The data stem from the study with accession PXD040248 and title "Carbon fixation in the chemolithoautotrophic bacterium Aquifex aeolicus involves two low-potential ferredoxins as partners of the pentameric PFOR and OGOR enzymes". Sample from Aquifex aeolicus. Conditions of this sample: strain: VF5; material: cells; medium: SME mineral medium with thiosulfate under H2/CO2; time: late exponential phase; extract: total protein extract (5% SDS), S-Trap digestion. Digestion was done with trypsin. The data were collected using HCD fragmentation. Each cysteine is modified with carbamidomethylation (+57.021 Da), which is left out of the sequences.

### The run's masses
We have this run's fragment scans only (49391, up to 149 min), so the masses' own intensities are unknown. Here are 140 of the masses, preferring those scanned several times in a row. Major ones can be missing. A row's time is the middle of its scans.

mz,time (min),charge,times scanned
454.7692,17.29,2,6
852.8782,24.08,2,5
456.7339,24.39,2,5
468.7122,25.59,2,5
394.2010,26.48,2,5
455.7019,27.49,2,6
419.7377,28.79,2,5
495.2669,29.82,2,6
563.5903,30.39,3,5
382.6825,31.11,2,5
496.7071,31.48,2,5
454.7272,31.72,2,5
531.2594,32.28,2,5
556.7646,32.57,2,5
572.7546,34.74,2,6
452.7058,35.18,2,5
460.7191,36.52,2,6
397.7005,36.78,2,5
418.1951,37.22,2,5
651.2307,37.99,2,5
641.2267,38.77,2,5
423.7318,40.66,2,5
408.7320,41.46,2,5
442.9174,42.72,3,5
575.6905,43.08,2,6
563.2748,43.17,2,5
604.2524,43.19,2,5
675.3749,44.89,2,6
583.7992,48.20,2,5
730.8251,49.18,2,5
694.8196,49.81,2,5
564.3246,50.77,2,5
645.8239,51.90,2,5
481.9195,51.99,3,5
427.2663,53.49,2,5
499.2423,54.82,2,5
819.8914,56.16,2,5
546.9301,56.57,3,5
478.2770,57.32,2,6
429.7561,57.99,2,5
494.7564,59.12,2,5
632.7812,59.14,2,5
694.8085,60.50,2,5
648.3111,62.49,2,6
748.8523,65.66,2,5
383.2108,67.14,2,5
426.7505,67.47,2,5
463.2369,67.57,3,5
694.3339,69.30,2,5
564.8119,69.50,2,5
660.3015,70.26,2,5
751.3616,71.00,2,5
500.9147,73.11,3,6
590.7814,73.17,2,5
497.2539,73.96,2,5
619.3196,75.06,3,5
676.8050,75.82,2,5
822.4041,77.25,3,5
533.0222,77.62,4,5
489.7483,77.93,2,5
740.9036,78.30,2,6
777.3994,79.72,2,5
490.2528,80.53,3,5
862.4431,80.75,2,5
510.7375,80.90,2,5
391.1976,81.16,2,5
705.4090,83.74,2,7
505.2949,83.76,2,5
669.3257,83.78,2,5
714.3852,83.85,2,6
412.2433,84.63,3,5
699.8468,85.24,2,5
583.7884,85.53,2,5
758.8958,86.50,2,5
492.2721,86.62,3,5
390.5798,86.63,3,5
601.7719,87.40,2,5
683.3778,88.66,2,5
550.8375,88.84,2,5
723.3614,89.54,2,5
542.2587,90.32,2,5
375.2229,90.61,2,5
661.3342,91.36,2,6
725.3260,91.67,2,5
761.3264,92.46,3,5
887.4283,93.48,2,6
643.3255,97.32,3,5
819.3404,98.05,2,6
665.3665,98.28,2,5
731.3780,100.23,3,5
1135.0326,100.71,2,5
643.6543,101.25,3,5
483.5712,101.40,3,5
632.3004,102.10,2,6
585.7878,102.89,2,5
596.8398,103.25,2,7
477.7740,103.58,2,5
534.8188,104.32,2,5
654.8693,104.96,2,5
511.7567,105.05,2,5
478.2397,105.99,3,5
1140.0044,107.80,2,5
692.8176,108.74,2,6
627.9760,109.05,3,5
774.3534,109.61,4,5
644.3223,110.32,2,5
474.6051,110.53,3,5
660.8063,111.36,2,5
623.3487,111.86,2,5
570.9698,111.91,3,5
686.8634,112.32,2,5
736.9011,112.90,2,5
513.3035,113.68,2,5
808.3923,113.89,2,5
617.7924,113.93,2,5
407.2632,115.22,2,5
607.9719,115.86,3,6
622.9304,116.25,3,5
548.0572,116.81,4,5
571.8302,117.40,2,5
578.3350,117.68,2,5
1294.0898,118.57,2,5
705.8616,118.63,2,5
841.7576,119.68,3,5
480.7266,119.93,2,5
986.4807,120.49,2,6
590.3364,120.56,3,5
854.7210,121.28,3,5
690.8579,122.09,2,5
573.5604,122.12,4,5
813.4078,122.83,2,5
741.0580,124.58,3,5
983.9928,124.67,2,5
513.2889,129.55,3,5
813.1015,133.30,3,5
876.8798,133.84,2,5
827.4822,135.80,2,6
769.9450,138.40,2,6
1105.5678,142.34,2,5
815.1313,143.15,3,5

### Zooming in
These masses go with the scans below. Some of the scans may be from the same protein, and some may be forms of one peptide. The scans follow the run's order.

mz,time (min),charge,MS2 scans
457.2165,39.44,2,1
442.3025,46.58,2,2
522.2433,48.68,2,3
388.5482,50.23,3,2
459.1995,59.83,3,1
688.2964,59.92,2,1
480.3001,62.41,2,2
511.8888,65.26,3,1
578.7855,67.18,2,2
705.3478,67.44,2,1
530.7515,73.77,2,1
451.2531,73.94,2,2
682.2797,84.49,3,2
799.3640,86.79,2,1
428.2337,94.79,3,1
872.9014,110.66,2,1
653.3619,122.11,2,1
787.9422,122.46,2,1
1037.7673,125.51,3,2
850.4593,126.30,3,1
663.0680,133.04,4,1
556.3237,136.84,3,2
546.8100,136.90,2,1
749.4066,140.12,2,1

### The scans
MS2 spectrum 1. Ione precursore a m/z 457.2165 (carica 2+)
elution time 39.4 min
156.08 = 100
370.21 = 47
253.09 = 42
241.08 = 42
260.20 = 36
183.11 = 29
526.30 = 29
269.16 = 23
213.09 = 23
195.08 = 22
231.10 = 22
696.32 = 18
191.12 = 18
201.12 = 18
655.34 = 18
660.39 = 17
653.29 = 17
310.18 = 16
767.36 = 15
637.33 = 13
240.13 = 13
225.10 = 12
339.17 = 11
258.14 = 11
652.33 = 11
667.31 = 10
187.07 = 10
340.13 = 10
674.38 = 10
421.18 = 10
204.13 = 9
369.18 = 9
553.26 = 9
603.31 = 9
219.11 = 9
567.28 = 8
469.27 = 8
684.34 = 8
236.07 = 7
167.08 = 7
Annotation: y1 156.08, y2 269.16, y3 370.21, y4 469.27, y5 526.30, y6 655.34, y6-18 637.33, b2-18 241.08, a2 231.10, GVT-18 internal 240.13, GVT internal 258.14
Peptide call: EEEGVTLH
Confidence: 99%

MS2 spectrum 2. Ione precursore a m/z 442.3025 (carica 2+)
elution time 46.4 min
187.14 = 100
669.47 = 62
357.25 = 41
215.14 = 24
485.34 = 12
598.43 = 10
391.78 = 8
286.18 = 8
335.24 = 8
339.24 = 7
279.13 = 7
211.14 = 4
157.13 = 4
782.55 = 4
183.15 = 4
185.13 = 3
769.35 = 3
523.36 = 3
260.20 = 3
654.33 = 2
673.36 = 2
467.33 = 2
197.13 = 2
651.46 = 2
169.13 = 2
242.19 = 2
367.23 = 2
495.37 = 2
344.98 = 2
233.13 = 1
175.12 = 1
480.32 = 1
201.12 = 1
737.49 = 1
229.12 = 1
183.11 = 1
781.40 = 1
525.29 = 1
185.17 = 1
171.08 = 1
Annotation: y2 260.20, y3 357.25, y4 485.34, y5 598.43, y6 669.47, y6^2 335.24, y7 782.55, y7^2 391.78, b2 215.14, b3 286.18, b7 737.49, y2-18 242.19, y3-18 339.24, y4-18 467.33, b2-18 197.13, a2 187.14, LA-28 internal 157.13, PI-28 internal 183.15, LA internal 185.13, PI internal 211.14
Peptide call: TLAIKPIK
Confidence: 99%

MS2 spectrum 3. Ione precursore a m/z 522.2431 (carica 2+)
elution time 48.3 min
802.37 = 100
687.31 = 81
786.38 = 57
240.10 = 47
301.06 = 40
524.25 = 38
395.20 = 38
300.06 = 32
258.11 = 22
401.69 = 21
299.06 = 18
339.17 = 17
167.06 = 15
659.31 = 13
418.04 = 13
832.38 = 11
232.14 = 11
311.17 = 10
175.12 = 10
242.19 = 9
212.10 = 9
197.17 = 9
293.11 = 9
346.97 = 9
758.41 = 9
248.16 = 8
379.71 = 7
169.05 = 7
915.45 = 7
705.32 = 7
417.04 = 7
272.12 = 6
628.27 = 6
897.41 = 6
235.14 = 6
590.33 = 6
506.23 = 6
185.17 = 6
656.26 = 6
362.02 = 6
Annotation: y1 175.12, y2 232.14, y3 395.20, y4 524.25, y5 687.31, y6 786.38, b2 258.11, y4-18 506.23, y7-17 897.41, b2-18 240.10, b3-18 339.17, YE internal 293.11
Peptide call: EQVYEYGR
Confidence: 99%

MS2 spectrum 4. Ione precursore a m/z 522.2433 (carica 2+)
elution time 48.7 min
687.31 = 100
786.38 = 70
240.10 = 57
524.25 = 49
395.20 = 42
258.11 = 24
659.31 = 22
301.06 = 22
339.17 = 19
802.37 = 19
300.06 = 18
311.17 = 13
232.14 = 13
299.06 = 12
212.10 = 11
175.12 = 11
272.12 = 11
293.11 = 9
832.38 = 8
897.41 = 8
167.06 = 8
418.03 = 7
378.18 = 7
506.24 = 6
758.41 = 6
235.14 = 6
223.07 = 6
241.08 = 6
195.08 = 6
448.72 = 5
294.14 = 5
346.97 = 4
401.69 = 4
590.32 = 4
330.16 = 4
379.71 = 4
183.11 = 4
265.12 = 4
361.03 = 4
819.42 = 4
Same precursor as scan 3 and at about the same time. The peaks in common include scan 3's b2, y1, y2, y3, y4, y5 and y6.
Annotation: y1 175.12, y2 232.14, y3 395.20, y4 524.25, y5 687.31, y6 786.38, b2 258.11, y3-17 378.18, y4-18 506.24, y7-17 897.41, y7-18^2 448.72, b2-18 240.10, b3-18 339.17, YE-28 internal 265.12, YE internal 293.11
Peptide call: EQVYEYGR
Confidence: 99%

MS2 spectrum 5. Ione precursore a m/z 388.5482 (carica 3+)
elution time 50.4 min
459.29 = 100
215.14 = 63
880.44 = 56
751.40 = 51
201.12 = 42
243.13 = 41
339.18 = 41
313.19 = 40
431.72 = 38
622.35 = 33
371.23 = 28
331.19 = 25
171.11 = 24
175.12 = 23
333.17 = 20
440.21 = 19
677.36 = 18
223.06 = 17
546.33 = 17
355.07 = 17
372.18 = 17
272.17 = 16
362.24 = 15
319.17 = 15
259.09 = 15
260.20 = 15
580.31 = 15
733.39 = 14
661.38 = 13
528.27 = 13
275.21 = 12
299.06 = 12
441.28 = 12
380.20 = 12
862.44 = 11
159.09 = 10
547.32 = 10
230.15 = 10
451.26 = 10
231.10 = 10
Annotation: y2 275.21, y3 362.24, y4 459.29, y4^2 230.15, y5 622.35, y6 751.40, y7 880.44, b2 171.11, y4-18 441.28, y6-18 733.39, y7-18 862.44, y7-18^2 431.72, PSK internal 313.19, IEE internal 372.18
Peptide call: GLIEEYPSKK
Confidence: 99%

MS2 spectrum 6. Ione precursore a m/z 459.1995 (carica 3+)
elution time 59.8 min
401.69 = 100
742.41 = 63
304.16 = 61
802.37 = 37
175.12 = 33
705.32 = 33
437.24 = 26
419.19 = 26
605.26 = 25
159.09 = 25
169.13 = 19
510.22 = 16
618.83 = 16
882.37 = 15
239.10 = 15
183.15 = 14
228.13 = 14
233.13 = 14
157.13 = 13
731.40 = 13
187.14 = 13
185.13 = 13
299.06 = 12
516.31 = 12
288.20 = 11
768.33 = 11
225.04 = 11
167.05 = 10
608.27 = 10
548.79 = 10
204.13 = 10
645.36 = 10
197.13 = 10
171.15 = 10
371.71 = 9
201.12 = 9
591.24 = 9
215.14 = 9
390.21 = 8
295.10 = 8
Annotation: y1 175.12, y2 304.16, y3 419.19, y4 605.26, y5 768.33, y6 882.37, y7^2 510.22, b5-17 591.24, imm W 159.09
Peptide call: CPVHNYWDER
Confidence: 99%

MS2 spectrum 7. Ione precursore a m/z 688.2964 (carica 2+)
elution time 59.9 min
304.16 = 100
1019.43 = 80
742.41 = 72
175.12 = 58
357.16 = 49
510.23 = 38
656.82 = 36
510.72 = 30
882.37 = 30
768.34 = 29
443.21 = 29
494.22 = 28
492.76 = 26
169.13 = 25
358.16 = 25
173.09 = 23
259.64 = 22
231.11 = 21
The same neutral mass as scan 6, at another charge and at about the same time. Recurring here: that scan's y1, y2, y5, y6 and y7^2.
Annotation: y1 175.12, y2 304.16, y5 768.34, y6 882.37, y7 1019.43, y7^2 510.23, b3 357.16, b4 494.22
Peptide call: CPVHNYWDER
Confidence: 99%

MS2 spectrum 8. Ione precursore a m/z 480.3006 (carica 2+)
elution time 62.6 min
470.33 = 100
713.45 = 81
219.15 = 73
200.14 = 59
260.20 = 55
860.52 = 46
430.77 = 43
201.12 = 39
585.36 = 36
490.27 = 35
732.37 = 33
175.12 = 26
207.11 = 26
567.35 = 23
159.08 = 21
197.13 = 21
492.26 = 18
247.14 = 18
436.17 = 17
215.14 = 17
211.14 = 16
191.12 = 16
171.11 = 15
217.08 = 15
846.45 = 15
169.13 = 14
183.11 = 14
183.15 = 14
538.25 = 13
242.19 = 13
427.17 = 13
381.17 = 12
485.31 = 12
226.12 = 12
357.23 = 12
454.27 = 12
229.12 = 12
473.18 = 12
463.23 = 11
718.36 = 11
Annotation: y2 260.20, y4 470.33, y5 585.36, y6 713.45, y7 860.52, y7^2 430.77, b2 247.14, b4 490.27, y2-18 242.19, y5-18 567.35, a2 219.15, PI-28 internal 183.15, PI internal 211.14, KDPI internal 454.27
Peptide call: VFKDPILK
Confidence: 99%

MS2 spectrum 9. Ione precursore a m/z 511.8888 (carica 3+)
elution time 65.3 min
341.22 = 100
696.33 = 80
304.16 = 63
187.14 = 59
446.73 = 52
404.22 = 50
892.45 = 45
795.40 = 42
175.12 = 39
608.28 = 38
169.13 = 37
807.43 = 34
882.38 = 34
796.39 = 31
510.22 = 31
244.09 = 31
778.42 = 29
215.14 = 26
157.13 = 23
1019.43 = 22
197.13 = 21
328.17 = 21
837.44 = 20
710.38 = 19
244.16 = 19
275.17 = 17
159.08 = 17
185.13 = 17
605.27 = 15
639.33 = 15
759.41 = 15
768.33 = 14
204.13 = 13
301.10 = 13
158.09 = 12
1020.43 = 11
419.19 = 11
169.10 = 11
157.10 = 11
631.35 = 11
Relative to scan 7, this peptide measures about 158.07 Da heavier. The peaks in common include scan 7's y1, y2, y5, y6, y7 and y7^2.
Annotation: y1 175.12, y2 304.16, y3 419.19, y4 605.27, y5 768.33, y6 882.38, y7 1019.43, y7^2 510.22, y9^2 608.28, b2 159.08, y1-17 158.09, b3-18 301.10
Peptide call: ASCPVHNYWDER
Confidence: 99%

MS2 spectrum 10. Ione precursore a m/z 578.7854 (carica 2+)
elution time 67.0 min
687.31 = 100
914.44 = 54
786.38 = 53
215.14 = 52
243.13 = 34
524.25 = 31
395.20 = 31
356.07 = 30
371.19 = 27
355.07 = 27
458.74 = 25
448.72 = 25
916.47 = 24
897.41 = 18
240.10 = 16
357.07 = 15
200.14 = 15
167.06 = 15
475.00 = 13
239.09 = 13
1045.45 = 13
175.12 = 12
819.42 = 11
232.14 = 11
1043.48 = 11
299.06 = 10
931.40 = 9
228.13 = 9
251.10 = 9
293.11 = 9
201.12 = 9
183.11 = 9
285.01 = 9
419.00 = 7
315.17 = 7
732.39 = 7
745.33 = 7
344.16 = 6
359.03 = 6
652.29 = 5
Compared with scan 4, this peptide measures about 113.08 Da heavier. Recurring here: that scan's y1, y2, y3, y4, y5 and y6. Shifted by that mass: that scan's b2 to 371.19 (b3 here).
Annotation: y1 175.12, y2 232.14, y3 395.20, y4 524.25, y5 687.31, y5^2 344.16, y6 786.38, y7 914.44, y8 1043.48, b2 243.13, b3 371.19, y7-17 897.41, y7-18^2 448.72, b6-17 745.33, a2 215.14, QV-28 internal 200.14, QV internal 228.13, YE internal 293.11
Peptide call: LEQVYEYGR
Confidence: 99%

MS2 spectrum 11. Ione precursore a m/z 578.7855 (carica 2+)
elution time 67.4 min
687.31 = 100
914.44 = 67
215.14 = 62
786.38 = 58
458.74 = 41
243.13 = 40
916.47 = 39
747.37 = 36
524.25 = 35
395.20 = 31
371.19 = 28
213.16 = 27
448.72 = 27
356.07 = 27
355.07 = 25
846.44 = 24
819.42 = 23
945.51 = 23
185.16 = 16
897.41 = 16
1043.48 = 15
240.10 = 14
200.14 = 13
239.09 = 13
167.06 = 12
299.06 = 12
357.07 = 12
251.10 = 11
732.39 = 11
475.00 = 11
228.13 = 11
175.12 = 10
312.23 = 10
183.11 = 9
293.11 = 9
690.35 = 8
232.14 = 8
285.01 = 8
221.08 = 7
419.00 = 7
Same precursor as scan 10 and at about the same time. Shared peaks include scan 10's y1, y2, y3, y4, y5, y6, y7 and y8.
Annotation: y1 175.12, y2 232.14, y3 395.20, y4 524.25, y5 687.31, y6 786.38, y7 914.44, y8 1043.48, b2 243.13, b3 371.19, y7-17 897.41, y7-18^2 448.72, a2 215.14, QV-28 internal 200.14, QV internal 228.13, YE internal 293.11
Peptide call: LEQVYEYGR
Confidence: 99%

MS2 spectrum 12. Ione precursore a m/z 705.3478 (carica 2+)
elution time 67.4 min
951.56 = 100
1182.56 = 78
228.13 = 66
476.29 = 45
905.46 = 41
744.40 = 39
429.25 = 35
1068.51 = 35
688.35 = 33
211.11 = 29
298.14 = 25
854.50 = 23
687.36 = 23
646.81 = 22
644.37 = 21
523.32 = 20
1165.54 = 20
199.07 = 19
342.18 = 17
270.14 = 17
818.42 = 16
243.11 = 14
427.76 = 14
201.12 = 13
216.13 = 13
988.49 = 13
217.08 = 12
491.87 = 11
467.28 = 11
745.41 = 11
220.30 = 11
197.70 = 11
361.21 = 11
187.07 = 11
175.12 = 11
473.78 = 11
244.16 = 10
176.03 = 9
Annotation: y3 361.21, y7 818.42, y8 905.46, y9 1068.51, y10 1182.56, b2 228.13, b3 342.18, y10-17 1165.54, y11-18^2 646.81, b2-17 211.11
Peptide call: VQNYSIENTVDK
Confidence: 90%

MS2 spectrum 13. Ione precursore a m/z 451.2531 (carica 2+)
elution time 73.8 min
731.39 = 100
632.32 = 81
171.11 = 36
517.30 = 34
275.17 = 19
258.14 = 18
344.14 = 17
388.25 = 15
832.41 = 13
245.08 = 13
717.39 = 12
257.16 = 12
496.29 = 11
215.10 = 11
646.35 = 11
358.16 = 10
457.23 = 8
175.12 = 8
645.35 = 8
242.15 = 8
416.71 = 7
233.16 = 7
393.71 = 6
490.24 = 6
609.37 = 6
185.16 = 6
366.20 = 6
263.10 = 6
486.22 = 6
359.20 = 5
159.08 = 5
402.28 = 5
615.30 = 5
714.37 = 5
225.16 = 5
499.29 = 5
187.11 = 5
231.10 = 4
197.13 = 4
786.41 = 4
Annotation: y2 275.17, y3 388.25, y4 517.30, y5 632.32, y6 731.39, y6^2 366.20, b2 171.11, y2-18 257.16, y2-17 258.14, y5-17 615.30, y6-17 714.37, VD-28 internal 187.11, VD internal 215.10, LQ internal 242.15, DE internal 245.08, VDE internal 344.14, DEL internal 358.16, LVDE internal 457.23, DELQ internal 486.22
Peptide call: GLVDELQK
Confidence: 99%

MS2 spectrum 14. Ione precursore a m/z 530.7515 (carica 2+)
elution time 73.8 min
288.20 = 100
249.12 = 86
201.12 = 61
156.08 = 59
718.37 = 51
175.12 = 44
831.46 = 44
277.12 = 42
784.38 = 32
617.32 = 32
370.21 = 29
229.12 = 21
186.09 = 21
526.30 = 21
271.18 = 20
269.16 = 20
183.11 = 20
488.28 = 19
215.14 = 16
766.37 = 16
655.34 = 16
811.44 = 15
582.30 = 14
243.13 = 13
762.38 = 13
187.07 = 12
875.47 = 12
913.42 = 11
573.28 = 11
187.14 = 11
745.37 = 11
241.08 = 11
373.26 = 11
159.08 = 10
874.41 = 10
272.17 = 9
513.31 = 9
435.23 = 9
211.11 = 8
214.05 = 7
Relative to scan 1, this peptide measures about 147.07 Da heavier. Recurring here: scan 1's y1, y2, y3, y5 and y6.
Annotation: y1 156.08, y2 269.16, y3 370.21, y5 526.30, y6 655.34, y7 784.38, y8 913.42, b2 277.12, y7-18 766.37, a2 249.12
Peptide call: FEEEGVTLH
Confidence: 99%

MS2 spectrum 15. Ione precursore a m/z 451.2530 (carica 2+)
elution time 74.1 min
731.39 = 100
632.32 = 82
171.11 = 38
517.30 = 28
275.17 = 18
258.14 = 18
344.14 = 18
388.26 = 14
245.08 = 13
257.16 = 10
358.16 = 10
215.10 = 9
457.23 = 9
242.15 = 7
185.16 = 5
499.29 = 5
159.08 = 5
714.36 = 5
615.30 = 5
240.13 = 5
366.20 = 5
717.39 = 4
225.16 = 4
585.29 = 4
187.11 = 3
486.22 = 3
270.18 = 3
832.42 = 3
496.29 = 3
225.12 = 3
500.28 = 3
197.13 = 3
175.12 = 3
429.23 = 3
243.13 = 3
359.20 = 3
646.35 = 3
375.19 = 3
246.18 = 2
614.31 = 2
The same precursor as scan 13 and at about the same time. Recurring here: that scan's b2, y2, y3, y4, y5, y6 and y6^2.
Annotation: y2 275.17, y3 388.26, y4 517.30, y5 632.32, y6 731.39, y6^2 366.20, b2 171.11, b3 270.18, y2-18 257.16, y2-17 258.14, y4-18 499.29, y5-18 614.31, y5-17 615.30, y6-17 714.36, VD-28 internal 187.11, VD internal 215.10, EL-18 internal 225.12, LQ internal 242.15, EL internal 243.13, DE internal 245.08, VDE internal 344.14, DEL internal 358.16, LVDE internal 457.23, DELQ internal 486.22
Peptide call: GLVDELQK
Confidence: 99%

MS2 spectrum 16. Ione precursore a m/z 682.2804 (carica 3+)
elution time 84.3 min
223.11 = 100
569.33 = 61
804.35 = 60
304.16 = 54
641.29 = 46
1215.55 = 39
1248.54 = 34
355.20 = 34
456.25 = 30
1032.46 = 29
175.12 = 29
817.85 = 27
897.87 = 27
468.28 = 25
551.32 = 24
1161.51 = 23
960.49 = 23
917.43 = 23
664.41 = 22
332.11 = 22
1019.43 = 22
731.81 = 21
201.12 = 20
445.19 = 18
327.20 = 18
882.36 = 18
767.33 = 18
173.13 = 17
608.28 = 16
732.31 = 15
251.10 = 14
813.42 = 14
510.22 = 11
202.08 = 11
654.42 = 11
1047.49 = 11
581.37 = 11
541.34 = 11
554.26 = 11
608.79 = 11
Relative to scan 9, this peptide measures about 511.17 Da heavier. Shared peaks include scan 9's y1, y2, y7, y7^2 and y9^2.
Annotation: y1 175.12, y2 304.16, y7 1019.43, y7^2 510.22, y9 1215.55, y9^2 608.28, y11^2 731.81, y12^2 767.33, y13^2 817.85, y14^2 897.87, b2 251.10, a2 223.11
Peptide call: SYCTASCPVHNYWDER
Confidence: 99%

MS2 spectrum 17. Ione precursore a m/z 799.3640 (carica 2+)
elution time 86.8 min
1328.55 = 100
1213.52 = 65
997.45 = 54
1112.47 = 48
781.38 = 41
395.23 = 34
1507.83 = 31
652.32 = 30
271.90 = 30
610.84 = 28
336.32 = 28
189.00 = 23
Annotation: y3 395.23, y6 652.32, y7 781.38, y9 997.45, y10 1112.47, y11 1213.52, y12 1328.55
Peptide call: VGLDTDSEEAGETFK
Confidence: 99%

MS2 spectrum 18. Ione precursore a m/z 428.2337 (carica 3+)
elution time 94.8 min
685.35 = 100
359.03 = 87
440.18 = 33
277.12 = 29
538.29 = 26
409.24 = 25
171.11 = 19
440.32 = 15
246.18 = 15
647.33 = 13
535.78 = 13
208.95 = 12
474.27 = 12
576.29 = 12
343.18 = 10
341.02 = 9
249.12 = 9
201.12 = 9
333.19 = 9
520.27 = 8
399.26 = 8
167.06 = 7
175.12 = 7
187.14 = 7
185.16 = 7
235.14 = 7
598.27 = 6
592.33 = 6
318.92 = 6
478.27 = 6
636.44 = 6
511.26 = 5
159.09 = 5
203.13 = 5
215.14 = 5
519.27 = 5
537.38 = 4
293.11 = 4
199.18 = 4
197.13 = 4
Annotation: none made
Peptide call: no reliable match

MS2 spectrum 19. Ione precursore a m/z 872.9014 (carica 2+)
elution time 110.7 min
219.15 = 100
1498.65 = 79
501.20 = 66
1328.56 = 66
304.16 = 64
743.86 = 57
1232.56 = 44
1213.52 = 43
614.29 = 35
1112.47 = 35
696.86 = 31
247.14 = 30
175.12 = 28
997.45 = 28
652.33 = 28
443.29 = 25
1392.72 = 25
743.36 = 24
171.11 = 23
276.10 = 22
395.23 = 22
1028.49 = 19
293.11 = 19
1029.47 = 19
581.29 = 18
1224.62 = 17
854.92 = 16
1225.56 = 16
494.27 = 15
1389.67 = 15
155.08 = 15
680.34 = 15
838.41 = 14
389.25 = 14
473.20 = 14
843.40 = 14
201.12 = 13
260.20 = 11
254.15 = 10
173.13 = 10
Compared with scan 17, the neutral mass is about 147.07 Da heavier. Recurring here: scan 17's y3, y6, y9, y10, y11 and y12.
Annotation: y3 395.23, y5 581.29, y6 652.33, y9 997.45, y10 1112.47, y11 1213.52, y12 1328.56, y14 1498.65, b2 247.14, b3 304.16, a2 219.15, GL internal 171.11
Peptide call: FVGLDTDSEEAGETFK
Confidence: 99%

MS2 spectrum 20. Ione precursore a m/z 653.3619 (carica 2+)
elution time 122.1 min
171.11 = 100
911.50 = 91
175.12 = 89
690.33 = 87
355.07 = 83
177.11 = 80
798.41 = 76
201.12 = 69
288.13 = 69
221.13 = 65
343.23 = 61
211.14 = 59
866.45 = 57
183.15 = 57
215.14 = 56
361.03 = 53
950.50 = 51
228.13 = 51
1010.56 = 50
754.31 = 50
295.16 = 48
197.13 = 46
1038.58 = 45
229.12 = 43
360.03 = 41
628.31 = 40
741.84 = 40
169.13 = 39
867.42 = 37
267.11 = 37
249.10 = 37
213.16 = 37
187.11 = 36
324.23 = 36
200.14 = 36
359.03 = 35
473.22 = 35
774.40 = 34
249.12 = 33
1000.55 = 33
Annotation: none made
Peptide call: none found

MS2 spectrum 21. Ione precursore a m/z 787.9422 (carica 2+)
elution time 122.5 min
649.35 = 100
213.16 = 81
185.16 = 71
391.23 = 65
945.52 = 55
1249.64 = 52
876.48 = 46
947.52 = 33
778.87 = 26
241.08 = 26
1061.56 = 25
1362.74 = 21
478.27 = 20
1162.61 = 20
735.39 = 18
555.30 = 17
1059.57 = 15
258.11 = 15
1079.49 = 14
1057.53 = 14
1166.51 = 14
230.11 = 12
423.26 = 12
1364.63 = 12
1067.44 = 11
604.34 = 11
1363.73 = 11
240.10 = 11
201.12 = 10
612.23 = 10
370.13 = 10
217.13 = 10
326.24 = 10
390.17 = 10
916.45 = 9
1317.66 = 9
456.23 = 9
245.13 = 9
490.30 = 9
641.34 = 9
Annotation: y3 423.26, y5 649.35, y8 876.48, y9 947.52, y10 1061.56, y11 1162.61, y12 1249.64, y13 1362.74, b2 213.16, b3 326.24, a2 185.16, IS internal 201.12, PEY internal 390.17
Peptide call: IVISTNAGGIPEYLK
Confidence: 99%
Apparently also in the isolation window: QEEENPLMNVPFK, charge 2, m/z 787.88; its peaks: b2 258.11, y3 391.23, y4 490.30, y5 604.34, y6 735.39, y8 945.52, y9 1059.57, y11 1317.66

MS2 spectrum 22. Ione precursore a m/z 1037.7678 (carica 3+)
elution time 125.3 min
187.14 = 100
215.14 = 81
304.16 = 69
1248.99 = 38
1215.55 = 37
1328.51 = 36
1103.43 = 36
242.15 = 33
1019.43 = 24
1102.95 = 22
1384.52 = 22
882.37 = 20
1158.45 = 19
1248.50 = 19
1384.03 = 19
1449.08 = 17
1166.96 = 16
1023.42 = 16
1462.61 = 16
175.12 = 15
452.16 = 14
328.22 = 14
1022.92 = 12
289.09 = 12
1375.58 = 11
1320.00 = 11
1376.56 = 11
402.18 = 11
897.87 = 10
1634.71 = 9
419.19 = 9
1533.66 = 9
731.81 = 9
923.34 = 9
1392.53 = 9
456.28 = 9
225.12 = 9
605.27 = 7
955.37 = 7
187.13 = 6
Against scan 16, this peptide measures about 1066.46 Da heavier. Recurring here: scan 16's y1, y2, y7, y9, y11^2 and y14^2.
Annotation: y1 175.12, y2 304.16, y3 419.19, y4 605.27, y6 882.37, y7 1019.43, y9 1215.55, y10 1375.58, y11 1462.61, y11^2 731.81, y12 1533.66, y13 1634.71, y14^2 897.87, y16^2 1022.92, y17^2 1102.95, y18^2 1166.96, y19^2 1248.50, y20^2 1328.51, y21^2 1392.53, y22^2 1449.08, b2 215.14, b3 328.22, b4 456.28, y18-17^2 1158.45, y20-17^2 1320.00, y21-17^2 1384.03, a2 187.14, LQ internal 242.15, QC internal 289.09, LQC internal 402.18, QCY internal 452.16, y16^2+i 1023.42, y19^2+i 1248.99
Peptide call: TILQCYQCSYCTASCPVHNYWDER
Confidence: 99%

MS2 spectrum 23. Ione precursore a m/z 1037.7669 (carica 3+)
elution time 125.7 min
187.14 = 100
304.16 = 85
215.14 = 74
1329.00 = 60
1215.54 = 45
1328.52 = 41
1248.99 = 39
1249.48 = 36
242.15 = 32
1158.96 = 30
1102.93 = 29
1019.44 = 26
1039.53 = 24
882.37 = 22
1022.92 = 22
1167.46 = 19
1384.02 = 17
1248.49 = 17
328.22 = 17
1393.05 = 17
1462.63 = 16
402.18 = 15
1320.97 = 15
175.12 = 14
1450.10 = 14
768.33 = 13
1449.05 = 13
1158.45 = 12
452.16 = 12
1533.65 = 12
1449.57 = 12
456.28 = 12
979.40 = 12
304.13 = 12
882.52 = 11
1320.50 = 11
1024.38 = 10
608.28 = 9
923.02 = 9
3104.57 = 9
Same precursor as scan 22 and at about the same time. The peaks in common include that scan's y2, y6, y7, y9, y12, y16^2, y17^2 and y19^2.
Annotation: y1 175.12, y2 304.16, y5 768.33, y6 882.37, y7 1019.44, y9 1215.54, y9^2 608.28, y12 1533.65, y15^2 979.40, y16^2 1022.92, y17^2 1102.93, y19^2 1248.49, b2 215.14, b3 328.22, b4 456.28, y18-17^2 1158.45, y21-17^2 1384.02, a2 187.14, LQ internal 242.15, LQC internal 402.18, QCY internal 452.16, y18-17^2+i 1158.96, y19^2+i 1248.99
Peptide call: TILQCYQCSYCTASCPVHNYWDER
Confidence: 99%

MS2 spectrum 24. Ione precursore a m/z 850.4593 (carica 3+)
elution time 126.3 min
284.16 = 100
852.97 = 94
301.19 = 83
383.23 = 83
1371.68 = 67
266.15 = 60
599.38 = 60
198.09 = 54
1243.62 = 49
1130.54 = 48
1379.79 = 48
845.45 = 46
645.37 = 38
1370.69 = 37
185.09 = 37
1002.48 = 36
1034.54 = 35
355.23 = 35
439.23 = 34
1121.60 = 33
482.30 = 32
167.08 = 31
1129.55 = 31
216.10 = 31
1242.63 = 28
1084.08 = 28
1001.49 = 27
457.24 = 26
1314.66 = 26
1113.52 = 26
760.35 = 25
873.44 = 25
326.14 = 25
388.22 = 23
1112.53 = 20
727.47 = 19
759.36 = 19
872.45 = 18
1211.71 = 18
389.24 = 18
Annotation: y3 389.24, y5 599.38, y6 727.47, y10 1211.71, y12 1379.79, y15^2 852.97, y18^2 1034.54, y19^2 1084.08, b2 185.09, b3 284.16, b4 383.23, b5 482.30, y6-18^2 355.23, b2-18 167.08, b3-18 266.15, PNN internal 326.14
Peptide call: PSVVVFTDPNNPANEQIKPILEK
Confidence: 90%

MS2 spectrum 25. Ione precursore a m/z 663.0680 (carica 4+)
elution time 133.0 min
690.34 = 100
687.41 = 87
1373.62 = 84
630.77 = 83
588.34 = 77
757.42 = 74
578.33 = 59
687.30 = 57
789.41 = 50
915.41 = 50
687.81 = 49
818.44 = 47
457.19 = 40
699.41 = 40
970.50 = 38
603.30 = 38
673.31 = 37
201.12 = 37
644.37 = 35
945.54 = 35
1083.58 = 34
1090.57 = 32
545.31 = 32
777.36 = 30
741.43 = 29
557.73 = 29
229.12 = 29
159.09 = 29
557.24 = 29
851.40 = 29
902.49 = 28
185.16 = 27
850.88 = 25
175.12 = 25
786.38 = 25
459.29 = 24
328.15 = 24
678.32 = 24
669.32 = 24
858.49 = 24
Annotation: y4 459.29, y5 588.34, y6 687.41, y7 818.44, b9^2 557.24, b10^2 630.77, b11 1373.62, b14^2 850.88, b15^2 915.41, b11-18^2 678.32, b13-18^2 777.36, PTE internal 328.15, PTEE internal 457.19, b9^2+i 557.73
Peptide call: DTMELDRHDFIPTEEMVEQAIK selected as M+2
Confidence: 90%

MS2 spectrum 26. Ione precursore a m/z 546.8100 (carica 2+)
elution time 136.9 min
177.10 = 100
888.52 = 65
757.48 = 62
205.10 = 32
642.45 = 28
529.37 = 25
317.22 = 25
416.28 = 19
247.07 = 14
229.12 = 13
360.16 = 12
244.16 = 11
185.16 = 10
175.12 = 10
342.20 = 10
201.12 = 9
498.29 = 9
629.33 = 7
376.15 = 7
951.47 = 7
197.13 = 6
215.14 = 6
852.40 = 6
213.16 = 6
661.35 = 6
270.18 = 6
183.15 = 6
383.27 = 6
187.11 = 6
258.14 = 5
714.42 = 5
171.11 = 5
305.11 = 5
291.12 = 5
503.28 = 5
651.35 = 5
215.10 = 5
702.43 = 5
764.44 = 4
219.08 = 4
Annotation: y3 317.22, y4 416.28, y5 529.37, y6 642.45, y7 757.48, y8 888.52, b2 205.10, a2 177.10, GI internal 171.11, IV-28 internal 185.16, DI-28 internal 201.12, IV internal 213.16, MD-28 internal 219.08, DI internal 229.12, MD internal 247.07, IVG internal 270.18, DII internal 342.20, MDI internal 360.16, IIVG internal 383.27
Peptide call: GFMDIIVGIK
Confidence: 99%

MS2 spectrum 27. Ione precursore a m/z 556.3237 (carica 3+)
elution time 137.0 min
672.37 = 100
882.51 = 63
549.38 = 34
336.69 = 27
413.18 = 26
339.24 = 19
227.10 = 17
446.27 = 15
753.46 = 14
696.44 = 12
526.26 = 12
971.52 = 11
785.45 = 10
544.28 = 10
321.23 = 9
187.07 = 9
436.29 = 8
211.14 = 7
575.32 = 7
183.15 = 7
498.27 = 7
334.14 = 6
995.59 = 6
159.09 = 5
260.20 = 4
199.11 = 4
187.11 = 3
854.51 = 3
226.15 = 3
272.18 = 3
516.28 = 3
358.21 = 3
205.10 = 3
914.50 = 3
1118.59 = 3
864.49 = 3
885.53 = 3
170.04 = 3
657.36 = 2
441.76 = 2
Annotation: y2 260.20, y3 446.27, y4 575.32, y5 672.37, y5^2 336.69, y6 785.45, y7 914.50, y8 971.52, y9 1118.59, b2 226.15, b3 339.24, b4 436.29, b5 549.38, b6 696.44, b7 753.46, b8 882.51, b8^2 441.76, b9 995.59, b3-18 321.23, b8-18 864.49, a8 854.51, PI-28 internal 183.15, GE internal 187.07, PE-28 internal 199.11, FG internal 205.10, PI internal 211.14, PE internal 227.10, FGE internal 334.14, PLF internal 358.21, PEW internal 413.18, IPEW internal 526.26, PLFGE internal 544.28, PLFGEI internal 657.36, imm W 159.09
Peptide call: KPIPLFGEIPEWLK
Confidence: 99%

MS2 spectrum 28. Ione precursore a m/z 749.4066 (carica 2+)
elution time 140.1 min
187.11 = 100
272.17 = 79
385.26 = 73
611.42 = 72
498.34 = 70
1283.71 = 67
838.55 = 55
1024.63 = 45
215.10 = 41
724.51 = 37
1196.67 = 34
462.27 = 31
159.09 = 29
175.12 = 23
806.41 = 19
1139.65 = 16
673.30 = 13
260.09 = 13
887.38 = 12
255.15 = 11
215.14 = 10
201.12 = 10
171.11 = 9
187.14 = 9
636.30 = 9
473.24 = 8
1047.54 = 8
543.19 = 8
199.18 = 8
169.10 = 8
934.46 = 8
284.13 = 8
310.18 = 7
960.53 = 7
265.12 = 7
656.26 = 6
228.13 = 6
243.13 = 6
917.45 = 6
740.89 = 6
Annotation: y1 175.12, y2 272.17, y3 385.26, y4 498.34, y5 611.42, y6 724.51, y7 838.55, y8 1024.63, y9 1139.65, y10 1196.67, y11 1283.71, b2 215.10, y2-17 255.15, b3-18 284.13, a2 187.11, precursor-17^2 740.89, NL internal 228.13, SGD internal 260.09, imm W 159.09
Peptide call: DVSGDWNLIILPR
Confidence: 99%

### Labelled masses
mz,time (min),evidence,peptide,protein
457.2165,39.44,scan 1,EEEGVTLH,hdrC
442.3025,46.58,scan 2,TLAIKPIK,hdrC
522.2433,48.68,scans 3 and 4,EQVYEYGR,hdrC
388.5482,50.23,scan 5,GLIEEYPSKK,hdrC
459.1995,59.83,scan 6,CPVHNYWDER,hdrC
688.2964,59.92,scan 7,CPVHNYWDER,hdrC
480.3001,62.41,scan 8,VFKDPILK,hdrC
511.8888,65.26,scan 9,ASCPVHNYWDER,hdrC
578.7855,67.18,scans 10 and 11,LEQVYEYGR,hdrC
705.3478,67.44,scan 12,VQNYSIENTVDK,rfaG
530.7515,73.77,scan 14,FEEEGVTLH,hdrC
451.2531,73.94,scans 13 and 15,GLVDELQK,hdrC
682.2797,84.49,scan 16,SYCTASCPVHNYWDER,hdrC
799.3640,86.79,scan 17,VGLDTDSEEAGETFK,rfaG
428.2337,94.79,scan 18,unknown,-
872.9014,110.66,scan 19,FVGLDTDSEEAGETFK,rfaG
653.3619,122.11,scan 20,unknown,-
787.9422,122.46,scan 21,IVISTNAGGIPEYLK,rfaG
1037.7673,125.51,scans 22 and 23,TILQCYQCSYCTASCPVHNYWDER,hdrC
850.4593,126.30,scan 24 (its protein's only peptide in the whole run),PSVVVFTDPNNPANEQIKPILEK,Thioredoxin domain-containing protein (O66735) (rests on one peptide)
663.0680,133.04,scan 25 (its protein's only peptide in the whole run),DTMELDRHDFIPTEEMVEQAIK selected as M+2,Thioredoxin domain-containing protein (O66735) (rests on one peptide)
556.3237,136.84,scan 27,KPIPLFGEIPEWLK,hdrC
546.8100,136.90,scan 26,GFMDIIVGIK,aq_171
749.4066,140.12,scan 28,DVSGDWNLIILPR,hdrC

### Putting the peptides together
- Scans 1, 2, 3, 4, 5, 6, 7, 8, 9, 10, 11, 13, 14, 15, 16, 22, 23, 27 and 28: 14 peptides of Heterodisulfide reductase subunit C (hdrC, O66717). These scans cover residues 26-38, 59-82, 95-102, 141-150, 156-164, 182-211 and 245-253 of its 253 residues.
- Scans 12, 17, 19 and 21: 4 peptides of Glucosyl transferase I (rfaG, O67880). These scans cover residues 226-241, 290-304 and 346-357 of its 368 residues.
- Scans 24 and 25: 2 peptides of Thioredoxin domain-containing protein (aq_419, O66735). These scans cover residues 23-45 and 83-104 of its 110 residues.